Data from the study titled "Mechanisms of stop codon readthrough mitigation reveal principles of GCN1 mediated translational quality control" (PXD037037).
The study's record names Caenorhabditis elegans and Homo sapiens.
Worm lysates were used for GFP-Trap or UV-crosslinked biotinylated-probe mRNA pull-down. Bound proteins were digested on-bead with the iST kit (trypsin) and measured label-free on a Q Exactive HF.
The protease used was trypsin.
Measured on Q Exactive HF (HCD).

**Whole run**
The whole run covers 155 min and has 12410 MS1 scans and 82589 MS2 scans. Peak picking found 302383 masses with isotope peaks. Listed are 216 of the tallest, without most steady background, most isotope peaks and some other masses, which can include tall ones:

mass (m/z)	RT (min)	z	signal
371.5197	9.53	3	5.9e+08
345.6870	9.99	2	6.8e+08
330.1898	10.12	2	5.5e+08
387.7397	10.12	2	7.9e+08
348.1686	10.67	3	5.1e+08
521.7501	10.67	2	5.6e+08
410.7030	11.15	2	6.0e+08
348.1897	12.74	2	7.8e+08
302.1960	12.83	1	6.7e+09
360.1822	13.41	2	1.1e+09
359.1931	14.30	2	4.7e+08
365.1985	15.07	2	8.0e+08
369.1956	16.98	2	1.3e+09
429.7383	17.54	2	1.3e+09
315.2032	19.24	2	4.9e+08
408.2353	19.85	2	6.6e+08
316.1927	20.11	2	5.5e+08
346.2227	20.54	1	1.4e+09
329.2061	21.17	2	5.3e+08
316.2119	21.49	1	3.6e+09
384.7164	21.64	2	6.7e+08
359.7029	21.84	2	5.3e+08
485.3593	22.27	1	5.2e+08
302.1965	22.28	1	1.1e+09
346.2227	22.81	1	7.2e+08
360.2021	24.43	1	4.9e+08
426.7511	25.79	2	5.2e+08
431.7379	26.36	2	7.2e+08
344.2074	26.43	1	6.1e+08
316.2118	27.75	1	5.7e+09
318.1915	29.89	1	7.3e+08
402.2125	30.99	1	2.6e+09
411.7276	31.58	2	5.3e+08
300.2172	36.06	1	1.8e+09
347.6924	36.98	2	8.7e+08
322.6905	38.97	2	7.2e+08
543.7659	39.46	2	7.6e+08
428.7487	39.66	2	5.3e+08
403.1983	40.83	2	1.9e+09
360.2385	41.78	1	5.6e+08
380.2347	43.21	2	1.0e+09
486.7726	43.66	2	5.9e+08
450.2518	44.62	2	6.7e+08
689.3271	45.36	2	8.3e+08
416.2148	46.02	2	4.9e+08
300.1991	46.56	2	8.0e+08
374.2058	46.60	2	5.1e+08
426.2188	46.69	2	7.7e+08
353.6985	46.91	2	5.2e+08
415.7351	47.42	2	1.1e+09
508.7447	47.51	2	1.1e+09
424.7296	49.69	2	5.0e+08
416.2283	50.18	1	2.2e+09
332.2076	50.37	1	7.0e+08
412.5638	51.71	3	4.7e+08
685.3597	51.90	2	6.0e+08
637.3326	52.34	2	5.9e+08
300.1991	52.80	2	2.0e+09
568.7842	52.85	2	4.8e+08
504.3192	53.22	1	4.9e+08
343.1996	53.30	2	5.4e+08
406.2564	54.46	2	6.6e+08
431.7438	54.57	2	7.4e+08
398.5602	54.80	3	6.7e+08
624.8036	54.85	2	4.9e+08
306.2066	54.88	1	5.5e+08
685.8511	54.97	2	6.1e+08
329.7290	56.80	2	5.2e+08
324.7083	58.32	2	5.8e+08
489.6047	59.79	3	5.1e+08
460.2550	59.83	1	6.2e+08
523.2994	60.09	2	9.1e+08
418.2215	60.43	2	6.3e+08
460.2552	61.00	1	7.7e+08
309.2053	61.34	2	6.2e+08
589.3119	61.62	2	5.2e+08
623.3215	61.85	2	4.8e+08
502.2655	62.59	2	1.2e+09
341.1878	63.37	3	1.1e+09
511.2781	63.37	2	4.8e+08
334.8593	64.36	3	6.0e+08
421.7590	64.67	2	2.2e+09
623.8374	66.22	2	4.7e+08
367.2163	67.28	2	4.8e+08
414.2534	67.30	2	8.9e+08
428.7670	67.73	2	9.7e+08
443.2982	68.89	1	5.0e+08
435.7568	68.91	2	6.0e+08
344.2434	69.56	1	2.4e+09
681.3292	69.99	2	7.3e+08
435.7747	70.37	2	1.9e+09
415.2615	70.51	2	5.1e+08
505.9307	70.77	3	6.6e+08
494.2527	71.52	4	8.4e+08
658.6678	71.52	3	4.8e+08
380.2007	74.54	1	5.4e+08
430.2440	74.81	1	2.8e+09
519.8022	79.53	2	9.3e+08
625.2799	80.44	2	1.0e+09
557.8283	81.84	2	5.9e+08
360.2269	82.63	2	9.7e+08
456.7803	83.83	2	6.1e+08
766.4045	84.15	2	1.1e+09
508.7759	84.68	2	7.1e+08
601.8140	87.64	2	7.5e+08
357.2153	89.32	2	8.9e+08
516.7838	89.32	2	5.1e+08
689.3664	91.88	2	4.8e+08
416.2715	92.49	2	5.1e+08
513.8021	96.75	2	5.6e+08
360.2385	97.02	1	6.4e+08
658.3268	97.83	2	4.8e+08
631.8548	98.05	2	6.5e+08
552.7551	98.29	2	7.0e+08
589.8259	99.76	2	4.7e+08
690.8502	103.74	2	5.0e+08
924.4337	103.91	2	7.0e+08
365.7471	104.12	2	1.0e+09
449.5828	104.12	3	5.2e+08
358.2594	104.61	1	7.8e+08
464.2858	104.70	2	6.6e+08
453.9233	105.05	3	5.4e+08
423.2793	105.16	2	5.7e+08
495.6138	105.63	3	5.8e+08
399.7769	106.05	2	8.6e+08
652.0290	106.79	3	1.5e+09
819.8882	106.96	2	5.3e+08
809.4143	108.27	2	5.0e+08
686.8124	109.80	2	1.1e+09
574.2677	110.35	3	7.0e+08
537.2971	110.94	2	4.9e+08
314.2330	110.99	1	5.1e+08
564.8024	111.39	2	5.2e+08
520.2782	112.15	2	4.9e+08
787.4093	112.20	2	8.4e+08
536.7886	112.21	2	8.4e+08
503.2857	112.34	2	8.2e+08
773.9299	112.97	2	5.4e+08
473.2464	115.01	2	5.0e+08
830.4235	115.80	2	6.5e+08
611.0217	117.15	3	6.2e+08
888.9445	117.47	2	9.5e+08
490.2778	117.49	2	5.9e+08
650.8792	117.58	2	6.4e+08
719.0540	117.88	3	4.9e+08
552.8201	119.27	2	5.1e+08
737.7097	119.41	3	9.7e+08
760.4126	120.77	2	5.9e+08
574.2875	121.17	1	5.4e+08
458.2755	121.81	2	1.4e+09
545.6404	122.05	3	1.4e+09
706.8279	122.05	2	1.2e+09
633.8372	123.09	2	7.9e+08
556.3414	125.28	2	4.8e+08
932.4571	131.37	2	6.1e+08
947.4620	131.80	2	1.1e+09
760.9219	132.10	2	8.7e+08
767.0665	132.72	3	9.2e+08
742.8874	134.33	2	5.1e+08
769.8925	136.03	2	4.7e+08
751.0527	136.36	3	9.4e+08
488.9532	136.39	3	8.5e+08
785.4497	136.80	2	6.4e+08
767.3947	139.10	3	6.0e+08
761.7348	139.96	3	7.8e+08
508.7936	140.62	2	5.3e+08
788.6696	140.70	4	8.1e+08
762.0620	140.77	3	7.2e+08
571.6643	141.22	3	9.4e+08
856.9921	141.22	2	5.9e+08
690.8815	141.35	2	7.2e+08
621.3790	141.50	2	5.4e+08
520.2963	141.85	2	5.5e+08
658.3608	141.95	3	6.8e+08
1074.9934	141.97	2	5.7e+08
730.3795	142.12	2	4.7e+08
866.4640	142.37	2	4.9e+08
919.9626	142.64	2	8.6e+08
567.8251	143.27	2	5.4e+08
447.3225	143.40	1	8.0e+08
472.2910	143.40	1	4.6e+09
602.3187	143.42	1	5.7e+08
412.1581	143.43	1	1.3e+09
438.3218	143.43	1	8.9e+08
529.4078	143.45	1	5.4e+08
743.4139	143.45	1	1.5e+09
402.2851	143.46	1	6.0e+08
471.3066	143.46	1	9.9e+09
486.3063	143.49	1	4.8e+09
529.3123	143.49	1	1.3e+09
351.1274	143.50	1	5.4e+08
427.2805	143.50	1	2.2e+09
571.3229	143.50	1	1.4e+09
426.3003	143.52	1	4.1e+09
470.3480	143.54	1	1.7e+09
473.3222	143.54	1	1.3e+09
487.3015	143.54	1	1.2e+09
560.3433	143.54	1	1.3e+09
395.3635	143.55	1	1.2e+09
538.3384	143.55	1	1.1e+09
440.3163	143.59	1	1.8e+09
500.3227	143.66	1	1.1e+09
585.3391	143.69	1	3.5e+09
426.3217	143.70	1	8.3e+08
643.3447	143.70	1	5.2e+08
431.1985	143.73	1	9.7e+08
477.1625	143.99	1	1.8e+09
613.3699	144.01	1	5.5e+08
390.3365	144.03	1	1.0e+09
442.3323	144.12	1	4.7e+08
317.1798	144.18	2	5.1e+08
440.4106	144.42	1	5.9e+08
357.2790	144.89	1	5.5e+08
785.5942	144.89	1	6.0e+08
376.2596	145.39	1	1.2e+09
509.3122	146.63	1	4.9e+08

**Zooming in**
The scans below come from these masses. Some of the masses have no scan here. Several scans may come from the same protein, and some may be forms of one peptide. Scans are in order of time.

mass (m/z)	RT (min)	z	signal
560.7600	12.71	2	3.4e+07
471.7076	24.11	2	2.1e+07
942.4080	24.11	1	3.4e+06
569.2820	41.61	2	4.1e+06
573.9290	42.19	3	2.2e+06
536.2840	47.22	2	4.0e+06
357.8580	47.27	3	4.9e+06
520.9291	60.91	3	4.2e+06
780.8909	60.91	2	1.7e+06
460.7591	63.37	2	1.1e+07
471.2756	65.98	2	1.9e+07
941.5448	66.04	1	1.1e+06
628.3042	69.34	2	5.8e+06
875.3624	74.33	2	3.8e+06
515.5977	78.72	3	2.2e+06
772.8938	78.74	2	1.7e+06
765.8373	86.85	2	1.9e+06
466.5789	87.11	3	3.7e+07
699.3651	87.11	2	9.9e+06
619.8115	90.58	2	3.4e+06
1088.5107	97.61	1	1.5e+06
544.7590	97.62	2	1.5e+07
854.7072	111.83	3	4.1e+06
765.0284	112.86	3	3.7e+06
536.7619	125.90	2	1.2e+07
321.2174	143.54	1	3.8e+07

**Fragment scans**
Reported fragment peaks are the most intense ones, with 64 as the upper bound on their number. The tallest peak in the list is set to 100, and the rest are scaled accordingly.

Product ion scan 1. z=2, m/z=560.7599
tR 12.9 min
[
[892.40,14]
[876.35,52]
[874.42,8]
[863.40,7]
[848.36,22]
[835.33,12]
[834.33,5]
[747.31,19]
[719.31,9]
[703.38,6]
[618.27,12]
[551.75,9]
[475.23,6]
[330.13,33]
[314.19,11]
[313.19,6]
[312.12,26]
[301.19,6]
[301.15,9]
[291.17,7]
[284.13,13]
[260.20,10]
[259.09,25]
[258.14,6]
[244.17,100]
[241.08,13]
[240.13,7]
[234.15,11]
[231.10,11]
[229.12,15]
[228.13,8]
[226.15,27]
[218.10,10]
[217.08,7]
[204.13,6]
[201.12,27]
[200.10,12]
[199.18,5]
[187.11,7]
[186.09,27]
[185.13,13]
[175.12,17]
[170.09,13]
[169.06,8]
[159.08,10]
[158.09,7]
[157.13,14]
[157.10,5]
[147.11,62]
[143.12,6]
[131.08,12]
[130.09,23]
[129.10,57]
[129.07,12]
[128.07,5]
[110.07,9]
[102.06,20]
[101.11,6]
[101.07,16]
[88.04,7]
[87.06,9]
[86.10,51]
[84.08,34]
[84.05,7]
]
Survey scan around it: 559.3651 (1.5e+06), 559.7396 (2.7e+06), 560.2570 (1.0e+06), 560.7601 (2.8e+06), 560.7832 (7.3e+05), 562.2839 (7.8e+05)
Marked peaks:
ion	m/z
y1 +K	147.11
y2 +P	244.17
b5	618.27
b6 +E	747.31
b7 +E	876.35
y1-H2O	129.10
y1-NH3	130.09
y2-H2O	226.15
a1	87.06
a2	218.10
a7	848.36
p-NH3(2+)	551.75
imm. E-H2O	84.05
imm. K-NH3	84.08
imm. D	88.04
imm. K	101.11
imm. E	102.06
Proposed peptide: NMTRDEEPK selected as M+1, probability 99%
From: DNA topoisomerase 2 top-2 (top-2, Q23670)

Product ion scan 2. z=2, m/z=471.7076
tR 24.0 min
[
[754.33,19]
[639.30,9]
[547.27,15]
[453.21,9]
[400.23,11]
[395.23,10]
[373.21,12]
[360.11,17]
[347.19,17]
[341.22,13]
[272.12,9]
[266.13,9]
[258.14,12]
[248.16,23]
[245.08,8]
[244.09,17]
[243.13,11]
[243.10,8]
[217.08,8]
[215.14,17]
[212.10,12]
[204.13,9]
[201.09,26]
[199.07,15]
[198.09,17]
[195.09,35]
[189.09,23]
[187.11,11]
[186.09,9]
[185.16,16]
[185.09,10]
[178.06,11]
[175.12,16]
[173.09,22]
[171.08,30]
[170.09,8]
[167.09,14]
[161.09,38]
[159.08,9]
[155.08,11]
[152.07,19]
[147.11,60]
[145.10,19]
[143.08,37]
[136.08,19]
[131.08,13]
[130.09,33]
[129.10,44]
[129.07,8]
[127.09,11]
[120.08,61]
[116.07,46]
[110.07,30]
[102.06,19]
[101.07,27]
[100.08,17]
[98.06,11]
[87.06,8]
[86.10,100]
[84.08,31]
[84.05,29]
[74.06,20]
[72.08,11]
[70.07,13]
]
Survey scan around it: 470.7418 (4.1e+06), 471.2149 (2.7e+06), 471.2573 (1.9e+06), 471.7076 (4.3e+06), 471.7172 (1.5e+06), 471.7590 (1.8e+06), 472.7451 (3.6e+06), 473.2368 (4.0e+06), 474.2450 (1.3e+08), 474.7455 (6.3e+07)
Marked peaks:
ion	m/z
y1 +K	147.11
y2 +T	248.16
y3 +F	395.23
y5 +ED	639.30
y6 +D	754.33
b2 +ST	189.09
y1-H2O	129.10
y1-NH3	130.09
b2-H2O	171.08
a2	161.09
int. DED	360.11
imm. T	74.06
imm. E-H2O	84.05
imm. K-NH3	84.08
imm. E	102.06
imm. F	120.08
Proposed peptide: STDEDFTK, probability 98%
From: DNA topoisomerase 2 top-2 (top-2, Q23670)

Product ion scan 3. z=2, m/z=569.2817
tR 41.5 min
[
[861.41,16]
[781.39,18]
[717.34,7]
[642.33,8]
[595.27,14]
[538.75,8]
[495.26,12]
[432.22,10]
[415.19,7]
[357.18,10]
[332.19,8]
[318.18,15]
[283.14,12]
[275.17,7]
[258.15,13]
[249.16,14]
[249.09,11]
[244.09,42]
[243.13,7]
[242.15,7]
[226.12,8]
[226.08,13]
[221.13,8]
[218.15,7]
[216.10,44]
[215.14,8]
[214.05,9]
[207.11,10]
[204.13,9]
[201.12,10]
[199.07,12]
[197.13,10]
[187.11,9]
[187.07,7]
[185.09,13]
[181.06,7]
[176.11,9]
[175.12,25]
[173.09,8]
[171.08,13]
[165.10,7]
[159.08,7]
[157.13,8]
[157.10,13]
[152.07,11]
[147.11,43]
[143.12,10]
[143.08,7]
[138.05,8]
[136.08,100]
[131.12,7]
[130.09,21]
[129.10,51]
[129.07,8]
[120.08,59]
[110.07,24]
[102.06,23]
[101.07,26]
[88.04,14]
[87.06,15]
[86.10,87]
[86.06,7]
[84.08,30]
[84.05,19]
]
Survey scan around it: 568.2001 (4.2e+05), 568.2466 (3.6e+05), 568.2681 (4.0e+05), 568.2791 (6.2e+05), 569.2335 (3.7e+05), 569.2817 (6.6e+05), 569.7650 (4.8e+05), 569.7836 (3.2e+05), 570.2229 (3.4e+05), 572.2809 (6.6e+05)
Marked peaks:
ion	m/z
y1 +K	147.11
y2 +G	204.13
y3 +N	318.18
y4 +N	432.22
y7 +SVY	781.39
b2 +NE	244.09
b3 +I	357.18
y1-H2O	129.10
y1-NH3	130.09
y2-NH3	187.11
y4-NH3	415.19
b2-H2O	226.08
a1	87.06
a2	216.10
int. IS	201.12
int. EI-CO	215.14
int. EI	243.13
imm. E-H2O	84.05
imm. K-NH3	84.08
imm. L/I	86.10
imm. E	102.06
imm. Y	136.08
Proposed peptide: NEISVYNNGK, probability 99%
From: DNA topoisomerase 2 top-2 (top-2, Q23670)

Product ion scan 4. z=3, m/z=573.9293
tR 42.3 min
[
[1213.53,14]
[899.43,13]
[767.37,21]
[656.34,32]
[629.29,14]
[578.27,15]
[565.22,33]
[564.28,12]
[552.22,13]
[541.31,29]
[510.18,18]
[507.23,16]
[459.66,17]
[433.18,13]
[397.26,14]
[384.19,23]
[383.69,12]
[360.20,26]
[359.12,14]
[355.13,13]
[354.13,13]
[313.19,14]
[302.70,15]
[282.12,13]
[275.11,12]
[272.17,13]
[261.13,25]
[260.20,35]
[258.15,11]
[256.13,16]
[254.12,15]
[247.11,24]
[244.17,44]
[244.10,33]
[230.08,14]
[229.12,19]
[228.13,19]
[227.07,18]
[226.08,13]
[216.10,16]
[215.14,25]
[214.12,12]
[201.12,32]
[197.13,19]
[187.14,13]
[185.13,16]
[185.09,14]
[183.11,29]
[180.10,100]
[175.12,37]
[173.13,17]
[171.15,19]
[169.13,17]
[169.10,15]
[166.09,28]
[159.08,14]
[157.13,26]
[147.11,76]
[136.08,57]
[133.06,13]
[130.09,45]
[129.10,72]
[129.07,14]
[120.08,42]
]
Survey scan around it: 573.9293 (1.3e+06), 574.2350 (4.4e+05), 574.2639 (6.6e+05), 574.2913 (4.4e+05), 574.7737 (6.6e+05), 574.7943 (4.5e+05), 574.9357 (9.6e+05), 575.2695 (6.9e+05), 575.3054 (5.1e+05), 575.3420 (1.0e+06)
Marked peaks:
ion	m/z
y1 +K	147.11
y2 +I	260.20
y3 +H	397.26
y5 +GS	541.31
y6 +D	656.34
y8 +DQ	899.43
y11 +ADQ	1213.53
b2 +LM[+15.9949]	261.13
b3 +V	360.20
b4 +M[+15.9949]	507.23
b5 +A	578.27
y1-H2O	129.10
y1-NH3	130.09
y7-NH3	767.37
y7-H2O(2+)	383.69
y7-NH3(2+)	384.19
b2-CH4SO	197.13
int. GSH	282.12
int. DQD	359.12
int. VM[+15.9949]AD	433.18
Proposed peptide: LM[+15.9949]VM[+15.9949]ADQDQDGSHIK, probability 99%
From: DNA topoisomerase 2 top-2 (top-2, Q23670)

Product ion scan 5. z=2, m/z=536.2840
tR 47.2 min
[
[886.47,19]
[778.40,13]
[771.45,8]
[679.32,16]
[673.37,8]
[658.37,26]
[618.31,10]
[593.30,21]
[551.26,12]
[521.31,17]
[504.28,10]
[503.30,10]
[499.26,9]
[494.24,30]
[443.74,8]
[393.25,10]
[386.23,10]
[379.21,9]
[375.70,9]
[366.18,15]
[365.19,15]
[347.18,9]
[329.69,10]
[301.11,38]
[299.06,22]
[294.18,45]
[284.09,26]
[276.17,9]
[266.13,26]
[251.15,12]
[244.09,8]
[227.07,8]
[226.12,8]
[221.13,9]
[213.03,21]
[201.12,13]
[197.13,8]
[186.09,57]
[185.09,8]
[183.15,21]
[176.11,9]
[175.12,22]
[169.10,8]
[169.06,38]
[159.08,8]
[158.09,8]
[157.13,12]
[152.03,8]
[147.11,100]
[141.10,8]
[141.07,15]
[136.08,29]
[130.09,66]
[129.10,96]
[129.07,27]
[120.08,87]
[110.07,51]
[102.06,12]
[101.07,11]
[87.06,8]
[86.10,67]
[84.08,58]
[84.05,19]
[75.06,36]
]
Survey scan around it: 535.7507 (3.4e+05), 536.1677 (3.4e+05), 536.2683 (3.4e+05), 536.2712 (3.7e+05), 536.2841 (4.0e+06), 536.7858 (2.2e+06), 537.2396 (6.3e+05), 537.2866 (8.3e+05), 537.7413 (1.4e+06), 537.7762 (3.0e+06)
Marked peaks:
ion	m/z
y1 +K	147.11
y2 +F	294.18
y3 +V	393.25
y4 +Q	521.31
y5 +H	658.37
y5(2+)	329.69
y6 +L	771.45
y6(2+)	386.23
y7 +D	886.47
y7(2+)	443.74
b2 +GQ	186.09
b3 +D	301.11
b5 +LH	551.26
b6 +Q	679.32
y1-H2O	129.10
y1-NH3	130.09
y2-H2O	276.17
y4-H2O	503.30
y4-NH3	504.28
y8-NH3(2+)	499.26
b2-NH3	169.06
b3-NH3	284.09
a2	158.09
int. QD	244.09
int. LH	251.15
int. HQ	266.13
int. HQV	365.19
int. DLH	366.18
int. LHQ	379.21
int. QDLH	494.24
imm. Q-NH3	84.05
imm. K-NH3	84.08
imm. L/I	86.10
imm. Q	101.07
imm. H	110.07
imm. F	120.08
Proposed peptide: GQDLHQVFK, probability 99%
From: DNA topoisomerase 2 top-2 (top-2, Q23670) (or a close relative)

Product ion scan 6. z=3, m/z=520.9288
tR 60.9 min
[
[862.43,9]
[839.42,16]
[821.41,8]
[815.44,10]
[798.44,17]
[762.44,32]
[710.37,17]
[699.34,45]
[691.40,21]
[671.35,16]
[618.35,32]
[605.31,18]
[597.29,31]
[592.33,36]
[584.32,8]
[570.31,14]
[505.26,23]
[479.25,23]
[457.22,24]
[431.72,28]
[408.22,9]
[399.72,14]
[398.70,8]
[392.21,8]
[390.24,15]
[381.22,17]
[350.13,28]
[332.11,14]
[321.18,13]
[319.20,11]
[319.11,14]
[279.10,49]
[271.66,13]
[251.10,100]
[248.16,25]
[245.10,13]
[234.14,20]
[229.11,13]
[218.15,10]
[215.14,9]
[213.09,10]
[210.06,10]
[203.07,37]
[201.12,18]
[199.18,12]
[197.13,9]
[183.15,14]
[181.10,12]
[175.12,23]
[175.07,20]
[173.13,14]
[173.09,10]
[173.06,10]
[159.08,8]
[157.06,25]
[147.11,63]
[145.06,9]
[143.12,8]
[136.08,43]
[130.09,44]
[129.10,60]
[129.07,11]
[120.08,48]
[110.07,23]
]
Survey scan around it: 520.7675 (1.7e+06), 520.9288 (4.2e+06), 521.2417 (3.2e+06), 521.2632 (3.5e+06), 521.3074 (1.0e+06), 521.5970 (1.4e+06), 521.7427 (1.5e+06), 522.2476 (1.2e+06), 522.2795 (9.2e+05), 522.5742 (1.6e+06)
Marked peaks:
ion	m/z
y1 +K	147.11
y2 +T	248.16
y3 +A	319.20
y4 +A	390.24
y5 +D	505.26
y6 +L	618.35
y8 +PM[+15.9949]	862.43
y8(2+)	431.72
b2 +DG	173.06
b4 +QR	457.22
b4(2+)	229.11
b5 +I	570.31
b6 +E	699.34
b7(2+) +P	398.70
y1-H2O	129.10
y1-NH3	130.09
y8-CH4SO	798.44
y8-CH4SO(2+)	399.72
a2	145.06
a6	671.35
Proposed peptide: DGQRIEPM[+15.9949]LDAATK, probability 99%
From: DNA topoisomerase 2 top-2 (top-2, Q23670)
Probably mixed in: DYAVLSASSK/2 at m/z 520.77, with y2 234.14, b2 279.10, y3 321.18, b3 350.13, y4 392.21, y5 479.25, y6 592.33, y7 691.40, y8 762.44

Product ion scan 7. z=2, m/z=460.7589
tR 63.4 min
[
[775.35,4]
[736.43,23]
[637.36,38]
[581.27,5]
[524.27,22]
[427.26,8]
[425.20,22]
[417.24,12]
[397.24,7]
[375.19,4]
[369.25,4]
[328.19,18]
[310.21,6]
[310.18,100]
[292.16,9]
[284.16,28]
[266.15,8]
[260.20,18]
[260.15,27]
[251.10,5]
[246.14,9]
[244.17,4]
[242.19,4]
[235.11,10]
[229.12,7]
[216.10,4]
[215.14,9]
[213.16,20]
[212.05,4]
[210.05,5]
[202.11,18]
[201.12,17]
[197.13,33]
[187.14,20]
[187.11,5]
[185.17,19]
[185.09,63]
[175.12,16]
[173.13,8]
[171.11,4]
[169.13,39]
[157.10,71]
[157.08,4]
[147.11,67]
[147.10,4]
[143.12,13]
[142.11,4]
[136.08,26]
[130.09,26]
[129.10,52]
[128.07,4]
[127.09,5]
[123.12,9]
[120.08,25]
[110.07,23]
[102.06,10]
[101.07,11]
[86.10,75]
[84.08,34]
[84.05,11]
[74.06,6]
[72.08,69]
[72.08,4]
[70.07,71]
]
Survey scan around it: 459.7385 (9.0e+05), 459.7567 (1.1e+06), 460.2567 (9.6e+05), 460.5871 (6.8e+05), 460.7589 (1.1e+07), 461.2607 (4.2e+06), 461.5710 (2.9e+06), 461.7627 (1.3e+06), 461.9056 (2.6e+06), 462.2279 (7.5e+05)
Marked peaks:
ion	m/z
y1 +K	147.11
y2 +Y	310.18
y3 +D	425.20
y4 +V	524.27
y5 +I	637.36
y6 +V	736.43
y7(2+) +P	417.24
b2 +SP	185.09
b3 +V	284.16
b4 +I	397.24
y1-H2O	129.10
y1-NH3	130.09
y2-H2O	292.16
b3-H2O	266.15
a2	157.10
a4	369.25
int. PV-CO	169.13
int. VI-CO	185.17
int. PV	197.13
int. VI	213.16
int. PVI	310.21
int. IVD	328.19
int. VIVD	427.26
imm. P	70.07
imm. V	72.08
imm. K-NH3	84.08
imm. L/I	86.10
imm. Y	136.08
Proposed peptide: SPVIVDYK, probability 99%
From: DNA topoisomerase 2 top-2 (top-2, Q23670) (or a close relative)

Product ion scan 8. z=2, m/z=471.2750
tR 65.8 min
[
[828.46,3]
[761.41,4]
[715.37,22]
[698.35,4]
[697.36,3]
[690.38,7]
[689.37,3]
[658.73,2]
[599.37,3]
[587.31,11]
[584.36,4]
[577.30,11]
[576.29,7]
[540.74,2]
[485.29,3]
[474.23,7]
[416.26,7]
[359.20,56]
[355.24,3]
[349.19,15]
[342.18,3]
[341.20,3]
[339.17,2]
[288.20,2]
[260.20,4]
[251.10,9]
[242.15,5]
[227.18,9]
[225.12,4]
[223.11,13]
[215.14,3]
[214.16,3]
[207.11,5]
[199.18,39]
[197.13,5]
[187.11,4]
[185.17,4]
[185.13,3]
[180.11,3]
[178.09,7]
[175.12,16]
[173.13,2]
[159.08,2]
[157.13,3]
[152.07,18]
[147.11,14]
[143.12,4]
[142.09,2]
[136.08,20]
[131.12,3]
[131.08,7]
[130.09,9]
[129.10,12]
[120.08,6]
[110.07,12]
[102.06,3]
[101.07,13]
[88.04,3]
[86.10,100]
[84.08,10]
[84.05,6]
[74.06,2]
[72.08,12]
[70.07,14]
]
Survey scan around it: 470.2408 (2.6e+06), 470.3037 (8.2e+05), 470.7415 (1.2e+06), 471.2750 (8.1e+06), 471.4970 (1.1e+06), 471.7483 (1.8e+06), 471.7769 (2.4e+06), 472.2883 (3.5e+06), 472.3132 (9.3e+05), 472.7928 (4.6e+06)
Marked peaks:
ion	m/z
y1 +R	175.12
y3 +PS	359.20
y4 +D	474.23
y5 +I	587.31
y6 +Q	715.37
y7 +I	828.46
b2 +II	227.18
b3 +Q	355.24
y3-H2O	341.20
y3-NH3	342.18
y6-H2O	697.36
y6-NH3	698.35
y6-H2O(2+)	349.19
a2	199.18
int. IQ-CO	214.16
int. IQ	242.15
imm. P	70.07
imm. Q-NH3	84.05
imm. L/I	86.10
imm. D	88.04
imm. Q	101.07
Proposed peptide: IIQIDPSR, probability 99%
From: DNA topoisomerase 2 top-2 (top-2, Q23670) (or a close relative)

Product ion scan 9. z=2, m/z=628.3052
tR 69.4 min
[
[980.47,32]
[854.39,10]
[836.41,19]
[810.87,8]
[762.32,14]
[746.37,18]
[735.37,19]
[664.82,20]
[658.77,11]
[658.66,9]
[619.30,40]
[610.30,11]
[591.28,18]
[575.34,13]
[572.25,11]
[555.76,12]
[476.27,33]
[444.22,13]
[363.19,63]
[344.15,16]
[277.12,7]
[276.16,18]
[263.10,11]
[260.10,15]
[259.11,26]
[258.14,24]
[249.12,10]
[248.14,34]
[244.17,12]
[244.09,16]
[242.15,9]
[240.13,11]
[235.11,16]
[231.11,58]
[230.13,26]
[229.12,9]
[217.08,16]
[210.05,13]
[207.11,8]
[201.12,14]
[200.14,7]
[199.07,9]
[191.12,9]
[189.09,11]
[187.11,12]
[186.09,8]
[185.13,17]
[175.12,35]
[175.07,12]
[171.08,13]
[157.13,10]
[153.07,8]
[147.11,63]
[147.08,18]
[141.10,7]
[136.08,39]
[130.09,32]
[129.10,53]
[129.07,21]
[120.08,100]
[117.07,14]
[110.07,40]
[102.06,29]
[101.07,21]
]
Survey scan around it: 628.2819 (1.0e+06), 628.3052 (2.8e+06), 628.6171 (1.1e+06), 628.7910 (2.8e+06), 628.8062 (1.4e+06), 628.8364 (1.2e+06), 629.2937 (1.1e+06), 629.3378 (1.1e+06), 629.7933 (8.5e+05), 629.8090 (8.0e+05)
Marked peaks:
ion	m/z
y1 +K	147.11
y2 +E	276.16
y3 +S	363.19
y4 +L	476.27
y5 +V	575.34
y6 +C[+57.0215]	735.37
y7 +T	836.41
y9 +GS	980.47
y1-H2O	129.10
y1-NH3	130.09
y2-H2O	258.14
y10-NH3(2+)	555.76
b2-NH3	259.11
b7-H2O	762.32
a1	101.07
a2	248.14
p-H2O(2+)	619.30
int. ST-H2O	171.08
int. ST	189.09
int. SE-H2O	199.07
int. LS	201.12
int. SE	217.08
int. C[+57.0215]V	260.10
imm. E	102.06
imm. F	120.08
Proposed peptide: QFGSTC[+57.0215]VLSEK, probability 99%
From: DNA topoisomerase 2 top-2 (top-2, Q23670)

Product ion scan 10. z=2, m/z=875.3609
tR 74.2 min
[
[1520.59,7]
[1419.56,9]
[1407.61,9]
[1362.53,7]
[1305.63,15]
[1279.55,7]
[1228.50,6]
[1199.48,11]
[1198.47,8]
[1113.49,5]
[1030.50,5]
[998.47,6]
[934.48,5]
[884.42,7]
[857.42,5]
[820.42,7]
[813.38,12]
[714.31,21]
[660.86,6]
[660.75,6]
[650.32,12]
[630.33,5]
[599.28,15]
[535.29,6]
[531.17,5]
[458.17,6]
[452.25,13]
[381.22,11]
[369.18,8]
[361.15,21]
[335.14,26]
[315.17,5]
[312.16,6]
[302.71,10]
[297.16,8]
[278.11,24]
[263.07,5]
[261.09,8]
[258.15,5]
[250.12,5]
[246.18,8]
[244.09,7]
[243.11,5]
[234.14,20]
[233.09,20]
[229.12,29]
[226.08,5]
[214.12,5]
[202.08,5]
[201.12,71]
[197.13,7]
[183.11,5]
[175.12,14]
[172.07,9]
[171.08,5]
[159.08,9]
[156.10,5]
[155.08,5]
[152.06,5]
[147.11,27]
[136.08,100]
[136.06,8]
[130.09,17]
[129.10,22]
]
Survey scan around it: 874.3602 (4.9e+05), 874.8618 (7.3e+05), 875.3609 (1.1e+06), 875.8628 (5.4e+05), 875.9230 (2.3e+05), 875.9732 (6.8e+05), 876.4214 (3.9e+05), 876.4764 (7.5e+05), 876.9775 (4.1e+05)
Marked peaks:
ion	m/z
y1 +K	147.11
y2 +S	234.14
y3 +F	381.22
y4 +A	452.25
y5 +M[+15.9949]	599.28
y6 +D	714.31
y7 +V	813.38
y8 +A	884.42
y9 +N	998.47
y10 +D	1113.49
b2 +YN	278.11
b3 +G	335.14
y1-H2O	129.10
y1-NH3	130.09
y5-CH4SO	535.29
y8-CH4SO	820.42
y14-CH4SO	1407.61
b2-NH3	261.09
a2	250.12
int. NG	172.07
int. NGA	243.11
int. GAD	244.09
int. DM[+15.9949]	263.07
imm. Y	136.08
Proposed peptide: YNGADDDNAVDM[+15.9949]AFSK selected as M+1, probability 99%
From: DNA topoisomerase 2 top-2 (top-2, Q23670)

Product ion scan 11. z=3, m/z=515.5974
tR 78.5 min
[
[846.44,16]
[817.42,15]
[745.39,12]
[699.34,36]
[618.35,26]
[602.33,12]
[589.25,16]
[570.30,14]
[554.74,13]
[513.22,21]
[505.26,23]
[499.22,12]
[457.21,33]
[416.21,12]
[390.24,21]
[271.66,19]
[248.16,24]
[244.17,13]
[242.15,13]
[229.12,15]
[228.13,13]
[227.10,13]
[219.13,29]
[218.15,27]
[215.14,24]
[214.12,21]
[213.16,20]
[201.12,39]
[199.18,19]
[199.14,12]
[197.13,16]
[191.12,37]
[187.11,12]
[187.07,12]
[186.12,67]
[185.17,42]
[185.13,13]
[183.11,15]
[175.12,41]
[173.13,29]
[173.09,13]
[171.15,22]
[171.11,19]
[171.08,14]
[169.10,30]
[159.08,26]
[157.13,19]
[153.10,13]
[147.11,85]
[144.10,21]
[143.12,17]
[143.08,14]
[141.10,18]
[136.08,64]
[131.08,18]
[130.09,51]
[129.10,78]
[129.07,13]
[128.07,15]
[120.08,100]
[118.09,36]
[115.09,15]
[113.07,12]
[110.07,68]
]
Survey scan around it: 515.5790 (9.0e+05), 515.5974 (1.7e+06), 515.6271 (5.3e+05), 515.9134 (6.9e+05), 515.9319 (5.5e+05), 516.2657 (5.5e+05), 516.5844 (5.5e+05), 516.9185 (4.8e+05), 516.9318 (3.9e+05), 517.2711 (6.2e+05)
Against scan 6, the neutral mass is about 15.99 Da lighter. The peaks in common include scan 6's b4, b5, b6, y1, y2, y4, y5 and y6. Shifted by that mass: that scan's y8 to 846.44.
Marked peaks:
ion	m/z
y1 +K	147.11
y2 +T	248.16
y4 +AA	390.24
y5 +D	505.26
y6 +L	618.35
y8 +PM	846.44
b4	457.21
b5 +I	570.30
b6 +E	699.34
y1-H2O	129.10
y1-NH3	130.09
y4-NH3(2+)	187.11
Proposed peptide: DGQRIEPMLDAATK, probability 99%
From: DNA topoisomerase 2 top-2 (top-2, Q23670)

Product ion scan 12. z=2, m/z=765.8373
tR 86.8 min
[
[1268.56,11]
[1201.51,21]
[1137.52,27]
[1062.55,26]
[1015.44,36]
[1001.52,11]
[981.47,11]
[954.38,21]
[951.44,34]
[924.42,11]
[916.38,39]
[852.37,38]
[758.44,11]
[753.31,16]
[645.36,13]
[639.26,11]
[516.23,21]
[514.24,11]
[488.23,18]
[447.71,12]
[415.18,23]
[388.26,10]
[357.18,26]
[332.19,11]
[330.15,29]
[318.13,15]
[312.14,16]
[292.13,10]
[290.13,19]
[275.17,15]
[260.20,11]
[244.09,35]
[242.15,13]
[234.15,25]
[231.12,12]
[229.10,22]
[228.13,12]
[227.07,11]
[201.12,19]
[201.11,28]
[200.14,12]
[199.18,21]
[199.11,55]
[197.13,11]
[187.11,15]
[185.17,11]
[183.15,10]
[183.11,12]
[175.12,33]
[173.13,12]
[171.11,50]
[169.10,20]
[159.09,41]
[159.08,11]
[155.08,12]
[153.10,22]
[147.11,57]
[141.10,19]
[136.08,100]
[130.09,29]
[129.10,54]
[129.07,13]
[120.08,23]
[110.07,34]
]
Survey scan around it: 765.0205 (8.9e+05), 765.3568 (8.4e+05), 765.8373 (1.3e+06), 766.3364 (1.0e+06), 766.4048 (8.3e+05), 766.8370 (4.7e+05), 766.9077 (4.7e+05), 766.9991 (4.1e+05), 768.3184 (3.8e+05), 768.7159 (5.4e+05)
Marked peaks:
ion	m/z
y1 +K	147.11
y2 +S	234.15
y6	753.31
y7 +Y	916.38
y8 +V	1015.44
y9 +W	1201.51
b2 +TP	199.11
b3 +M	330.15
b4 +W	516.23
y1-H2O	129.10
y1-NH3	130.09
y7-CH4SO	852.37
y8-CH4SO	951.44
y9-CH4SO	1137.52
y10-CH4SO	1268.56
b3-H2O	312.14
a2	171.11
a4	488.23
int. PMW	415.18
int. PMWV	514.24
imm. Y	136.08
imm. W	159.09
Proposed peptide: TPMWVYNM[+15.9949]EESK, probability 99%
From: DNA topoisomerase 2 top-2 (top-2, Q23670)

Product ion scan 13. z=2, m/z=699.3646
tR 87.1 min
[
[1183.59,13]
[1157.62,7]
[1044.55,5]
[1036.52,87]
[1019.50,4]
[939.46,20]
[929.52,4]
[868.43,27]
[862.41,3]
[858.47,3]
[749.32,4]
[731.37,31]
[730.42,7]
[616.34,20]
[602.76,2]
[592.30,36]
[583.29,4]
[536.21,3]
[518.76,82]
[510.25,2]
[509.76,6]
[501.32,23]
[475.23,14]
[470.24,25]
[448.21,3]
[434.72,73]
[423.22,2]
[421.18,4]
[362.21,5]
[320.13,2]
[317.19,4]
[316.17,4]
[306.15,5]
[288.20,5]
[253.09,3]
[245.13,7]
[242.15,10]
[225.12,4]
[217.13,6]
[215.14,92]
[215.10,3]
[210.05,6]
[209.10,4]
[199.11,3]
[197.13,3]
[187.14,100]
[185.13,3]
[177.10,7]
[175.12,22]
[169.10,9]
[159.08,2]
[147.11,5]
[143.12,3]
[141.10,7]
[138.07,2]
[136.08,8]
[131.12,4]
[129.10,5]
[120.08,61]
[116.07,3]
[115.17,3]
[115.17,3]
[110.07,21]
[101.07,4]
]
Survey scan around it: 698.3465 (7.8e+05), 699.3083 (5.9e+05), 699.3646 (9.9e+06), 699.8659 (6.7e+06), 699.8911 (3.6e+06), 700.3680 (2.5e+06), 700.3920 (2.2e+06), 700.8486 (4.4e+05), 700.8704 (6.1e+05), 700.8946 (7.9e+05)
Marked peaks:
ion	m/z
y1 +R	175.12
y2 +L	288.20
y4 +NV	501.32
y5 +D	616.34
y6 +D	731.37
y7 +H	868.43
y7(2+)	434.72
y8 +A	939.46
y8(2+)	470.24
y9 +P	1036.52
y9(2+)	518.76
y10 +F	1183.59
y10(2+)	592.30
b2 +TL	215.14
b3 +F	362.21
y9-H2O(2+)	509.76
y9-NH3(2+)	510.25
y10-H2O(2+)	583.29
b2-H2O	197.13
a2	187.14
int. PA-CO	141.10
int. PA	169.10
int. AH	209.10
int. FP-CO	217.13
int. FP	245.13
int. HD	253.09
int. FPA	316.17
int. PAHD	421.18
int. PAHDD	536.21
imm. H	110.07
imm. F	120.08
Proposed peptide: TLFPAHDDNVLR, probability 99%
From: DNA topoisomerase 2 top-2 (top-2, Q23670) (or a close relative)

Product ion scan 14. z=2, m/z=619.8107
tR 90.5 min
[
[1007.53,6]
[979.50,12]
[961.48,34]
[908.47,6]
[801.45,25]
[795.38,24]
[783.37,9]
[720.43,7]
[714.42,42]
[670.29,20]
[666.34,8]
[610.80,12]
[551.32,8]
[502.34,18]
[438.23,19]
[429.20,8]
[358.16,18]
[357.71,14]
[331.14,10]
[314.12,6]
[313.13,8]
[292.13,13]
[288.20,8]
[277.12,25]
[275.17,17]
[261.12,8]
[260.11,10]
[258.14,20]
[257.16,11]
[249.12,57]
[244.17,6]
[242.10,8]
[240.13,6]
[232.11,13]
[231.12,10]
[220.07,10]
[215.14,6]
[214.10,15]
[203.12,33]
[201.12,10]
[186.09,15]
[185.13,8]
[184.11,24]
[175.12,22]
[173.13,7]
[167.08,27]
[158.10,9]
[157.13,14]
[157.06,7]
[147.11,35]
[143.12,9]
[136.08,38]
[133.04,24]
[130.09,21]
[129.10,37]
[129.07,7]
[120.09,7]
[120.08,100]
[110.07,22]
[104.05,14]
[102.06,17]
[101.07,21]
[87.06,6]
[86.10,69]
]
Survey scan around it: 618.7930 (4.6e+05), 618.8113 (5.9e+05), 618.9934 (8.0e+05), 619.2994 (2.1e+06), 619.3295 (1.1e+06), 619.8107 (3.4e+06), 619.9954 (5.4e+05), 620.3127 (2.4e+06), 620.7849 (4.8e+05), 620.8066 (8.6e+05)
Marked peaks:
ion	m/z
y1 +K	147.11
y2 +Q	275.17
y3 +Y	438.23
y4 +I	551.32
y5 +D	666.34
y6 +E	795.38
y7 +I	908.47
y8 +A	979.50
b2 +QM	260.11
b3 +A	331.14
y1-H2O	129.10
y1-NH3	130.09
y2-H2O	257.16
y2-NH3	258.14
b2-H2O	242.10
b3-H2O	313.13
b3-NH3	314.12
b6-H2O	670.29
b7-H2O	783.37
a1	101.07
a2	232.11
p-H2O(2+)	610.80
int. IED	358.16
int. AIED	429.20
imm. L/I	86.10
imm. E	102.06
imm. M	104.05
imm. Y	136.08
Proposed peptide: QMAIEDIYQK, probability 99%
From: DNA topoisomerase 2 top-2 (top-2, Q23670)

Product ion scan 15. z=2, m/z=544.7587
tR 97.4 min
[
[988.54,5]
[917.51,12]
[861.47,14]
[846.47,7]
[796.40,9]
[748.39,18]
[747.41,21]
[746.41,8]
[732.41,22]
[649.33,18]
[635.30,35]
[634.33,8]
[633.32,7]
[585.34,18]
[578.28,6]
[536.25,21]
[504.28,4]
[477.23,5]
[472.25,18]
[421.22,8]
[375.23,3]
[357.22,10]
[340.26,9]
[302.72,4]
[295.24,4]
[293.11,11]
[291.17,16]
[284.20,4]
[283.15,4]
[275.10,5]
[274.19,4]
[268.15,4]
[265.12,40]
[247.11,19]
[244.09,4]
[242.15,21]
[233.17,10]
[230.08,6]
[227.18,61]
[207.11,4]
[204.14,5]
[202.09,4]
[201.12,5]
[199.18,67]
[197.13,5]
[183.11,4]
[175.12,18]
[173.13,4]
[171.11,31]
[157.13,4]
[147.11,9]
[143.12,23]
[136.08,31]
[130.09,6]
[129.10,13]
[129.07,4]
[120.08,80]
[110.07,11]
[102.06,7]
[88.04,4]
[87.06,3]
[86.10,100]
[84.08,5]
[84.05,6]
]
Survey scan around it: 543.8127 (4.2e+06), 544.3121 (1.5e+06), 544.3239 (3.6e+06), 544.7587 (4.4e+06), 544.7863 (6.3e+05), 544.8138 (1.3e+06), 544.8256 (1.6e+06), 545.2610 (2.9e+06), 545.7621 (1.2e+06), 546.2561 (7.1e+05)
Marked peaks:
ion	m/z
y1 +R	175.12
y2 +V	274.19
y3 +M[+15.9949]	421.22
y4 +D	536.25
y5 +L	649.33
y6 +F	796.40
b2 +EY	293.11
y3-CH4SO	357.22
y4-CH4SO	472.25
y5-CH4SO	585.34
y6-CH4SO	732.41
b2-H2O	275.10
a1	102.06
a2	265.12
imm. E-H2O	84.05
imm. L/I	86.10
imm. D	88.04
imm. F	120.08
imm. Y	136.08
Proposed peptide: EYFLDM[+15.9949]VR, probability 99%
From: DNA topoisomerase 2 top-2 (top-2, Q23670)

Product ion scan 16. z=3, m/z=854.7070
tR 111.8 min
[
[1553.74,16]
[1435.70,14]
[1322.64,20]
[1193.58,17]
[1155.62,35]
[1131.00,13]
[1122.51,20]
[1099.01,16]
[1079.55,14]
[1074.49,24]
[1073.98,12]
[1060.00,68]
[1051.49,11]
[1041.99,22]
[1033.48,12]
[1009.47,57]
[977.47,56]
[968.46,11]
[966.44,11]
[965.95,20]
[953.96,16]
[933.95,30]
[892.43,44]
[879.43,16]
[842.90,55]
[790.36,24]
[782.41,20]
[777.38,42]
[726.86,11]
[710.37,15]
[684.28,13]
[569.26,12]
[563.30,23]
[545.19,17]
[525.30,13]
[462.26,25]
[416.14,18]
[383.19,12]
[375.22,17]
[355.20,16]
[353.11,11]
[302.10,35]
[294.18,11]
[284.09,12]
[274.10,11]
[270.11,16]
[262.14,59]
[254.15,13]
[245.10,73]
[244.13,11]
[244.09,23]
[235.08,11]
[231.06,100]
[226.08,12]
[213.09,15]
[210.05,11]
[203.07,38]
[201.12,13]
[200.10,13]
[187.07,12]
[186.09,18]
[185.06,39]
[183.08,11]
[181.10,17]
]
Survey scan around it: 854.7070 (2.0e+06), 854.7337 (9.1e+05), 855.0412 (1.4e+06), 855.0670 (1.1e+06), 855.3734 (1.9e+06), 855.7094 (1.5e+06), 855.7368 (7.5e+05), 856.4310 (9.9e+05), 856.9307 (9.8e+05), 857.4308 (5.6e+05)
Marked peaks:
ion	m/z
y2 +DK	262.14
y3 +I	375.22
y4 +S	462.26
y5 +T	563.30
y6 +F	710.37
y12(2+)	726.86
y13 +T	1553.74
y13(2+)	777.38
y14(2+) +M	842.90
y15(2+) +V	892.43
y16(2+) +M[+15.9949]	965.95
y17(2+) +S	1009.47
y18(2+) +E	1073.98
y19(2+) +N	1131.00
b2 +DD	231.06
b3 +A	302.10
b4 +N	416.14
b5 +E	545.19
y2-H2O	244.13
y16-CH4SO(2+)	933.95
y17-CH4SO(2+)	977.47
y18-CH4SO(2+)	1041.99
y19-CH4SO(2+)	1099.01
y19-NH3(2+)	1122.51
b3-H2O	284.09
a2	203.07
a3	274.10
int. AN	186.09
int. DA	187.07
int. SI	201.12
int. NE-H2O	226.08
int. SM[+15.9949]	235.08
int. NE	244.09
y18(2+) M+1	1074.49
Proposed peptide: DDANESM[+15.9949]VMTEEDRNVFTSIDK, probability 99%
From: DNA topoisomerase 2 top-2 (top-2, Q23670)

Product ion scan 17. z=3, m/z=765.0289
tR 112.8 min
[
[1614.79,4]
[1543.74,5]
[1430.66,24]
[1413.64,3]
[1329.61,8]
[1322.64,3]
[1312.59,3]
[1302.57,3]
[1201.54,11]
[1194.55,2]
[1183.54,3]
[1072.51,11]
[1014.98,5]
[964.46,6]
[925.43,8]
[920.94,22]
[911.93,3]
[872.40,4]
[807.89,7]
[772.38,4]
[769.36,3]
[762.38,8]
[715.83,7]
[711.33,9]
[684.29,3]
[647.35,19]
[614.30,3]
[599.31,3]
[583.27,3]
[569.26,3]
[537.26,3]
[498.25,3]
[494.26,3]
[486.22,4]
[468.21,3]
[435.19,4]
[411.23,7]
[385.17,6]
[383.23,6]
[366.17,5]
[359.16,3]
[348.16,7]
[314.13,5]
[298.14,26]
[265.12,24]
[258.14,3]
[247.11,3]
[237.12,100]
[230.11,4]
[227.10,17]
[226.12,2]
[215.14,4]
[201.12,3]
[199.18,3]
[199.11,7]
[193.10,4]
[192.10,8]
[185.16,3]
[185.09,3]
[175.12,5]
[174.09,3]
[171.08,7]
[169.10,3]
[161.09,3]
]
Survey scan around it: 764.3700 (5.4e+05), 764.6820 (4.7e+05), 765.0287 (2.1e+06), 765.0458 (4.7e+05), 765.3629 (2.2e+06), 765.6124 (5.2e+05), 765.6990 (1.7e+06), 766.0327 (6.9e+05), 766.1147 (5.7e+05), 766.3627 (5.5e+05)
Marked peaks:
ion	m/z
y5	647.35
y6 +D	762.38
y7 +Y	925.43
y8 +F	1072.51
y9 +E	1201.54
y10 +Q	1329.61
y11 +T	1430.66
y11(2+)	715.83
y12 +I	1543.74
y12(2+)	772.38
y13 +A	1614.79
y13(2+)	807.89
y15(2+) +PE	920.94
y17(2+) +TS	1014.98
b2 +TY	265.12
b3 +T	366.17
b9	964.46
y2-H2O	258.14
y9-H2O	1183.54
y10-NH3	1312.59
y11-NH3	1413.64
y15-H2O(2+)	911.93
b2-H2O	247.11
b3-H2O	348.16
b4-H2O	435.19
a2	237.12
int. SP	185.09
int. PE-CO	199.11
int. IT	215.14
int. PE	227.10
int. TQ	230.11
int. PEA	298.14
int. SPE	314.13
int. TQE	359.16
int. SPEA	385.17
int. PEAI	411.23
Proposed peptide: TYTSPEAITQEFYDSRQEK, probability 99%
From: DNA topoisomerase 2 top-2 (top-2, Q23670) (or a close relative)

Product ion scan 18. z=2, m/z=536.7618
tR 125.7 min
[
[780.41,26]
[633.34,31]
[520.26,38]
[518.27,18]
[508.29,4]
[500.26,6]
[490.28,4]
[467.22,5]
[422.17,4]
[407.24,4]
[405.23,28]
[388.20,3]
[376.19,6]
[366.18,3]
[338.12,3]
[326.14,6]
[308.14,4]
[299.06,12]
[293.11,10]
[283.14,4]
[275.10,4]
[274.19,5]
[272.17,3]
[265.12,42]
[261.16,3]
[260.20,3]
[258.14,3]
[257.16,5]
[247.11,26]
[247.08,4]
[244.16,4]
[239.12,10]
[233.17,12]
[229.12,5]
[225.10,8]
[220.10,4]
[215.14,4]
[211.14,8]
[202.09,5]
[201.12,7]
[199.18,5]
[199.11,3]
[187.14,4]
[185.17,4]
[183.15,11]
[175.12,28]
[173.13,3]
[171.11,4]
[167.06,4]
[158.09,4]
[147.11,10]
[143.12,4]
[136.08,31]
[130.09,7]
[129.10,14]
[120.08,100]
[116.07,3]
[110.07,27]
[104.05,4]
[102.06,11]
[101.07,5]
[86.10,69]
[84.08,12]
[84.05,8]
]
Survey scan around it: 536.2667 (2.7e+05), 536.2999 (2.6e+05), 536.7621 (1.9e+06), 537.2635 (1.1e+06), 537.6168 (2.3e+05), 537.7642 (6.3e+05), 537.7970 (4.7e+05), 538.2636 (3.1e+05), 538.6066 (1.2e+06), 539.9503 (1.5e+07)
Relative to scan 15, the neutral mass is about 15.99 Da lighter. Recurring here: scan 15's b2, y1 and y2. Moved by the same mass: scan 15's y3 to 405.23, y4 to 520.26, y5 to 633.34, y6 to 780.41.
Marked peaks:
ion	m/z
y1 +R	175.12
y2 +V	274.19
y3 +M	405.23
y4 +D	520.26
y5 +L	633.34
y6 +F	780.41
b2 +EY	293.11
y1-NH3	158.09
y2-NH3	257.16
y3-NH3	388.20
b2-H2O	275.10
b3-H2O	422.17
a1	102.06
a2	265.12
int. LD-CO	201.12
int. LD	229.12
int. FL-CO	233.17
int. DM	247.08
int. FL	261.16
int. FLD	376.19
imm. E-H2O	84.05
imm. L/I	86.10
imm. M	104.05
imm. F	120.08
imm. Y	136.08
Proposed peptide: EYFLDMVR, probability 99%
From: DNA topoisomerase 2 top-2 (top-2, Q23670)

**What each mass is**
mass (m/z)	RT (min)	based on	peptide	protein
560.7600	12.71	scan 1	NMTRDEEPK selected as M+1	top-2
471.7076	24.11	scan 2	STDEDFTK	top-2
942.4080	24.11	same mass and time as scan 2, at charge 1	STDEDFTK	top-2
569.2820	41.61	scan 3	NEISVYNNGK	top-2
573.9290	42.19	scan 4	LM[+15.9949]VM[+15.9949]ADQDQDGSHIK	top-2
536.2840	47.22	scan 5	GQDLHQVFK	top-2 (or a close relative)
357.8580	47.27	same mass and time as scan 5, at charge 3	GQDLHQVFK	top-2 (or a close relative)
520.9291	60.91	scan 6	DGQRIEPM[+15.9949]LDAATK	top-2
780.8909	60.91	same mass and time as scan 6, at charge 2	DGQRIEPM[+15.9949]LDAATK	top-2
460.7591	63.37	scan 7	SPVIVDYK	top-2 (or a close relative)
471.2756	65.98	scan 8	IIQIDPSR	top-2 (or a close relative)
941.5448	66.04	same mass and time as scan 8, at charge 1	IIQIDPSR	top-2 (or a close relative)
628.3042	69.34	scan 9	QFGSTC[+57.0215]VLSEK	top-2
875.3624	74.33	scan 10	YNGADDDNAVDM[+15.9949]AFSK selected as M+1	top-2
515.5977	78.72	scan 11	DGQRIEPMLDAATK	top-2
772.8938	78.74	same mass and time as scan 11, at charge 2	DGQRIEPMLDAATK	top-2
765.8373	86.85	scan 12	TPMWVYNM[+15.9949]EESK	top-2
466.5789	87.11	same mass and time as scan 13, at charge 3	TLFPAHDDNVLR	top-2 (or a close relative)
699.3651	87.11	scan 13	TLFPAHDDNVLR	top-2 (or a close relative)
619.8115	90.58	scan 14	QMAIEDIYQK	top-2
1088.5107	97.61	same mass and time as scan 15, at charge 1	EYFLDM[+15.9949]VR	top-2
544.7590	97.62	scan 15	EYFLDM[+15.9949]VR	top-2
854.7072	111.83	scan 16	DDANESM[+15.9949]VMTEEDRNVFTSIDK	top-2
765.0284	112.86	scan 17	TYTSPEAITQEFYDSRQEK	top-2 (or a close relative)
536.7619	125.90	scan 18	EYFLDMVR	top-2
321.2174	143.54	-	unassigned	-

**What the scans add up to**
- Scans 1, 2, 3, 4, 5, 6, 7, 8, 9, 10, 11, 12, 13, 14, 15, 16, 17 and 18: 16 peptides of DNA topoisomerase 2 top-2 (top-2, Q23670). These scans cover residues 32-53, 60-69, 93-104, 149-158, 232-240, 244-251, 422-432, 571-585, 661-668, 675-690, 851-862, 934-941, 986-993, 1018-1026, 1047-1065 and 1271-1284 of its 1520 residues. 5 of the peptides could also come from a close relative.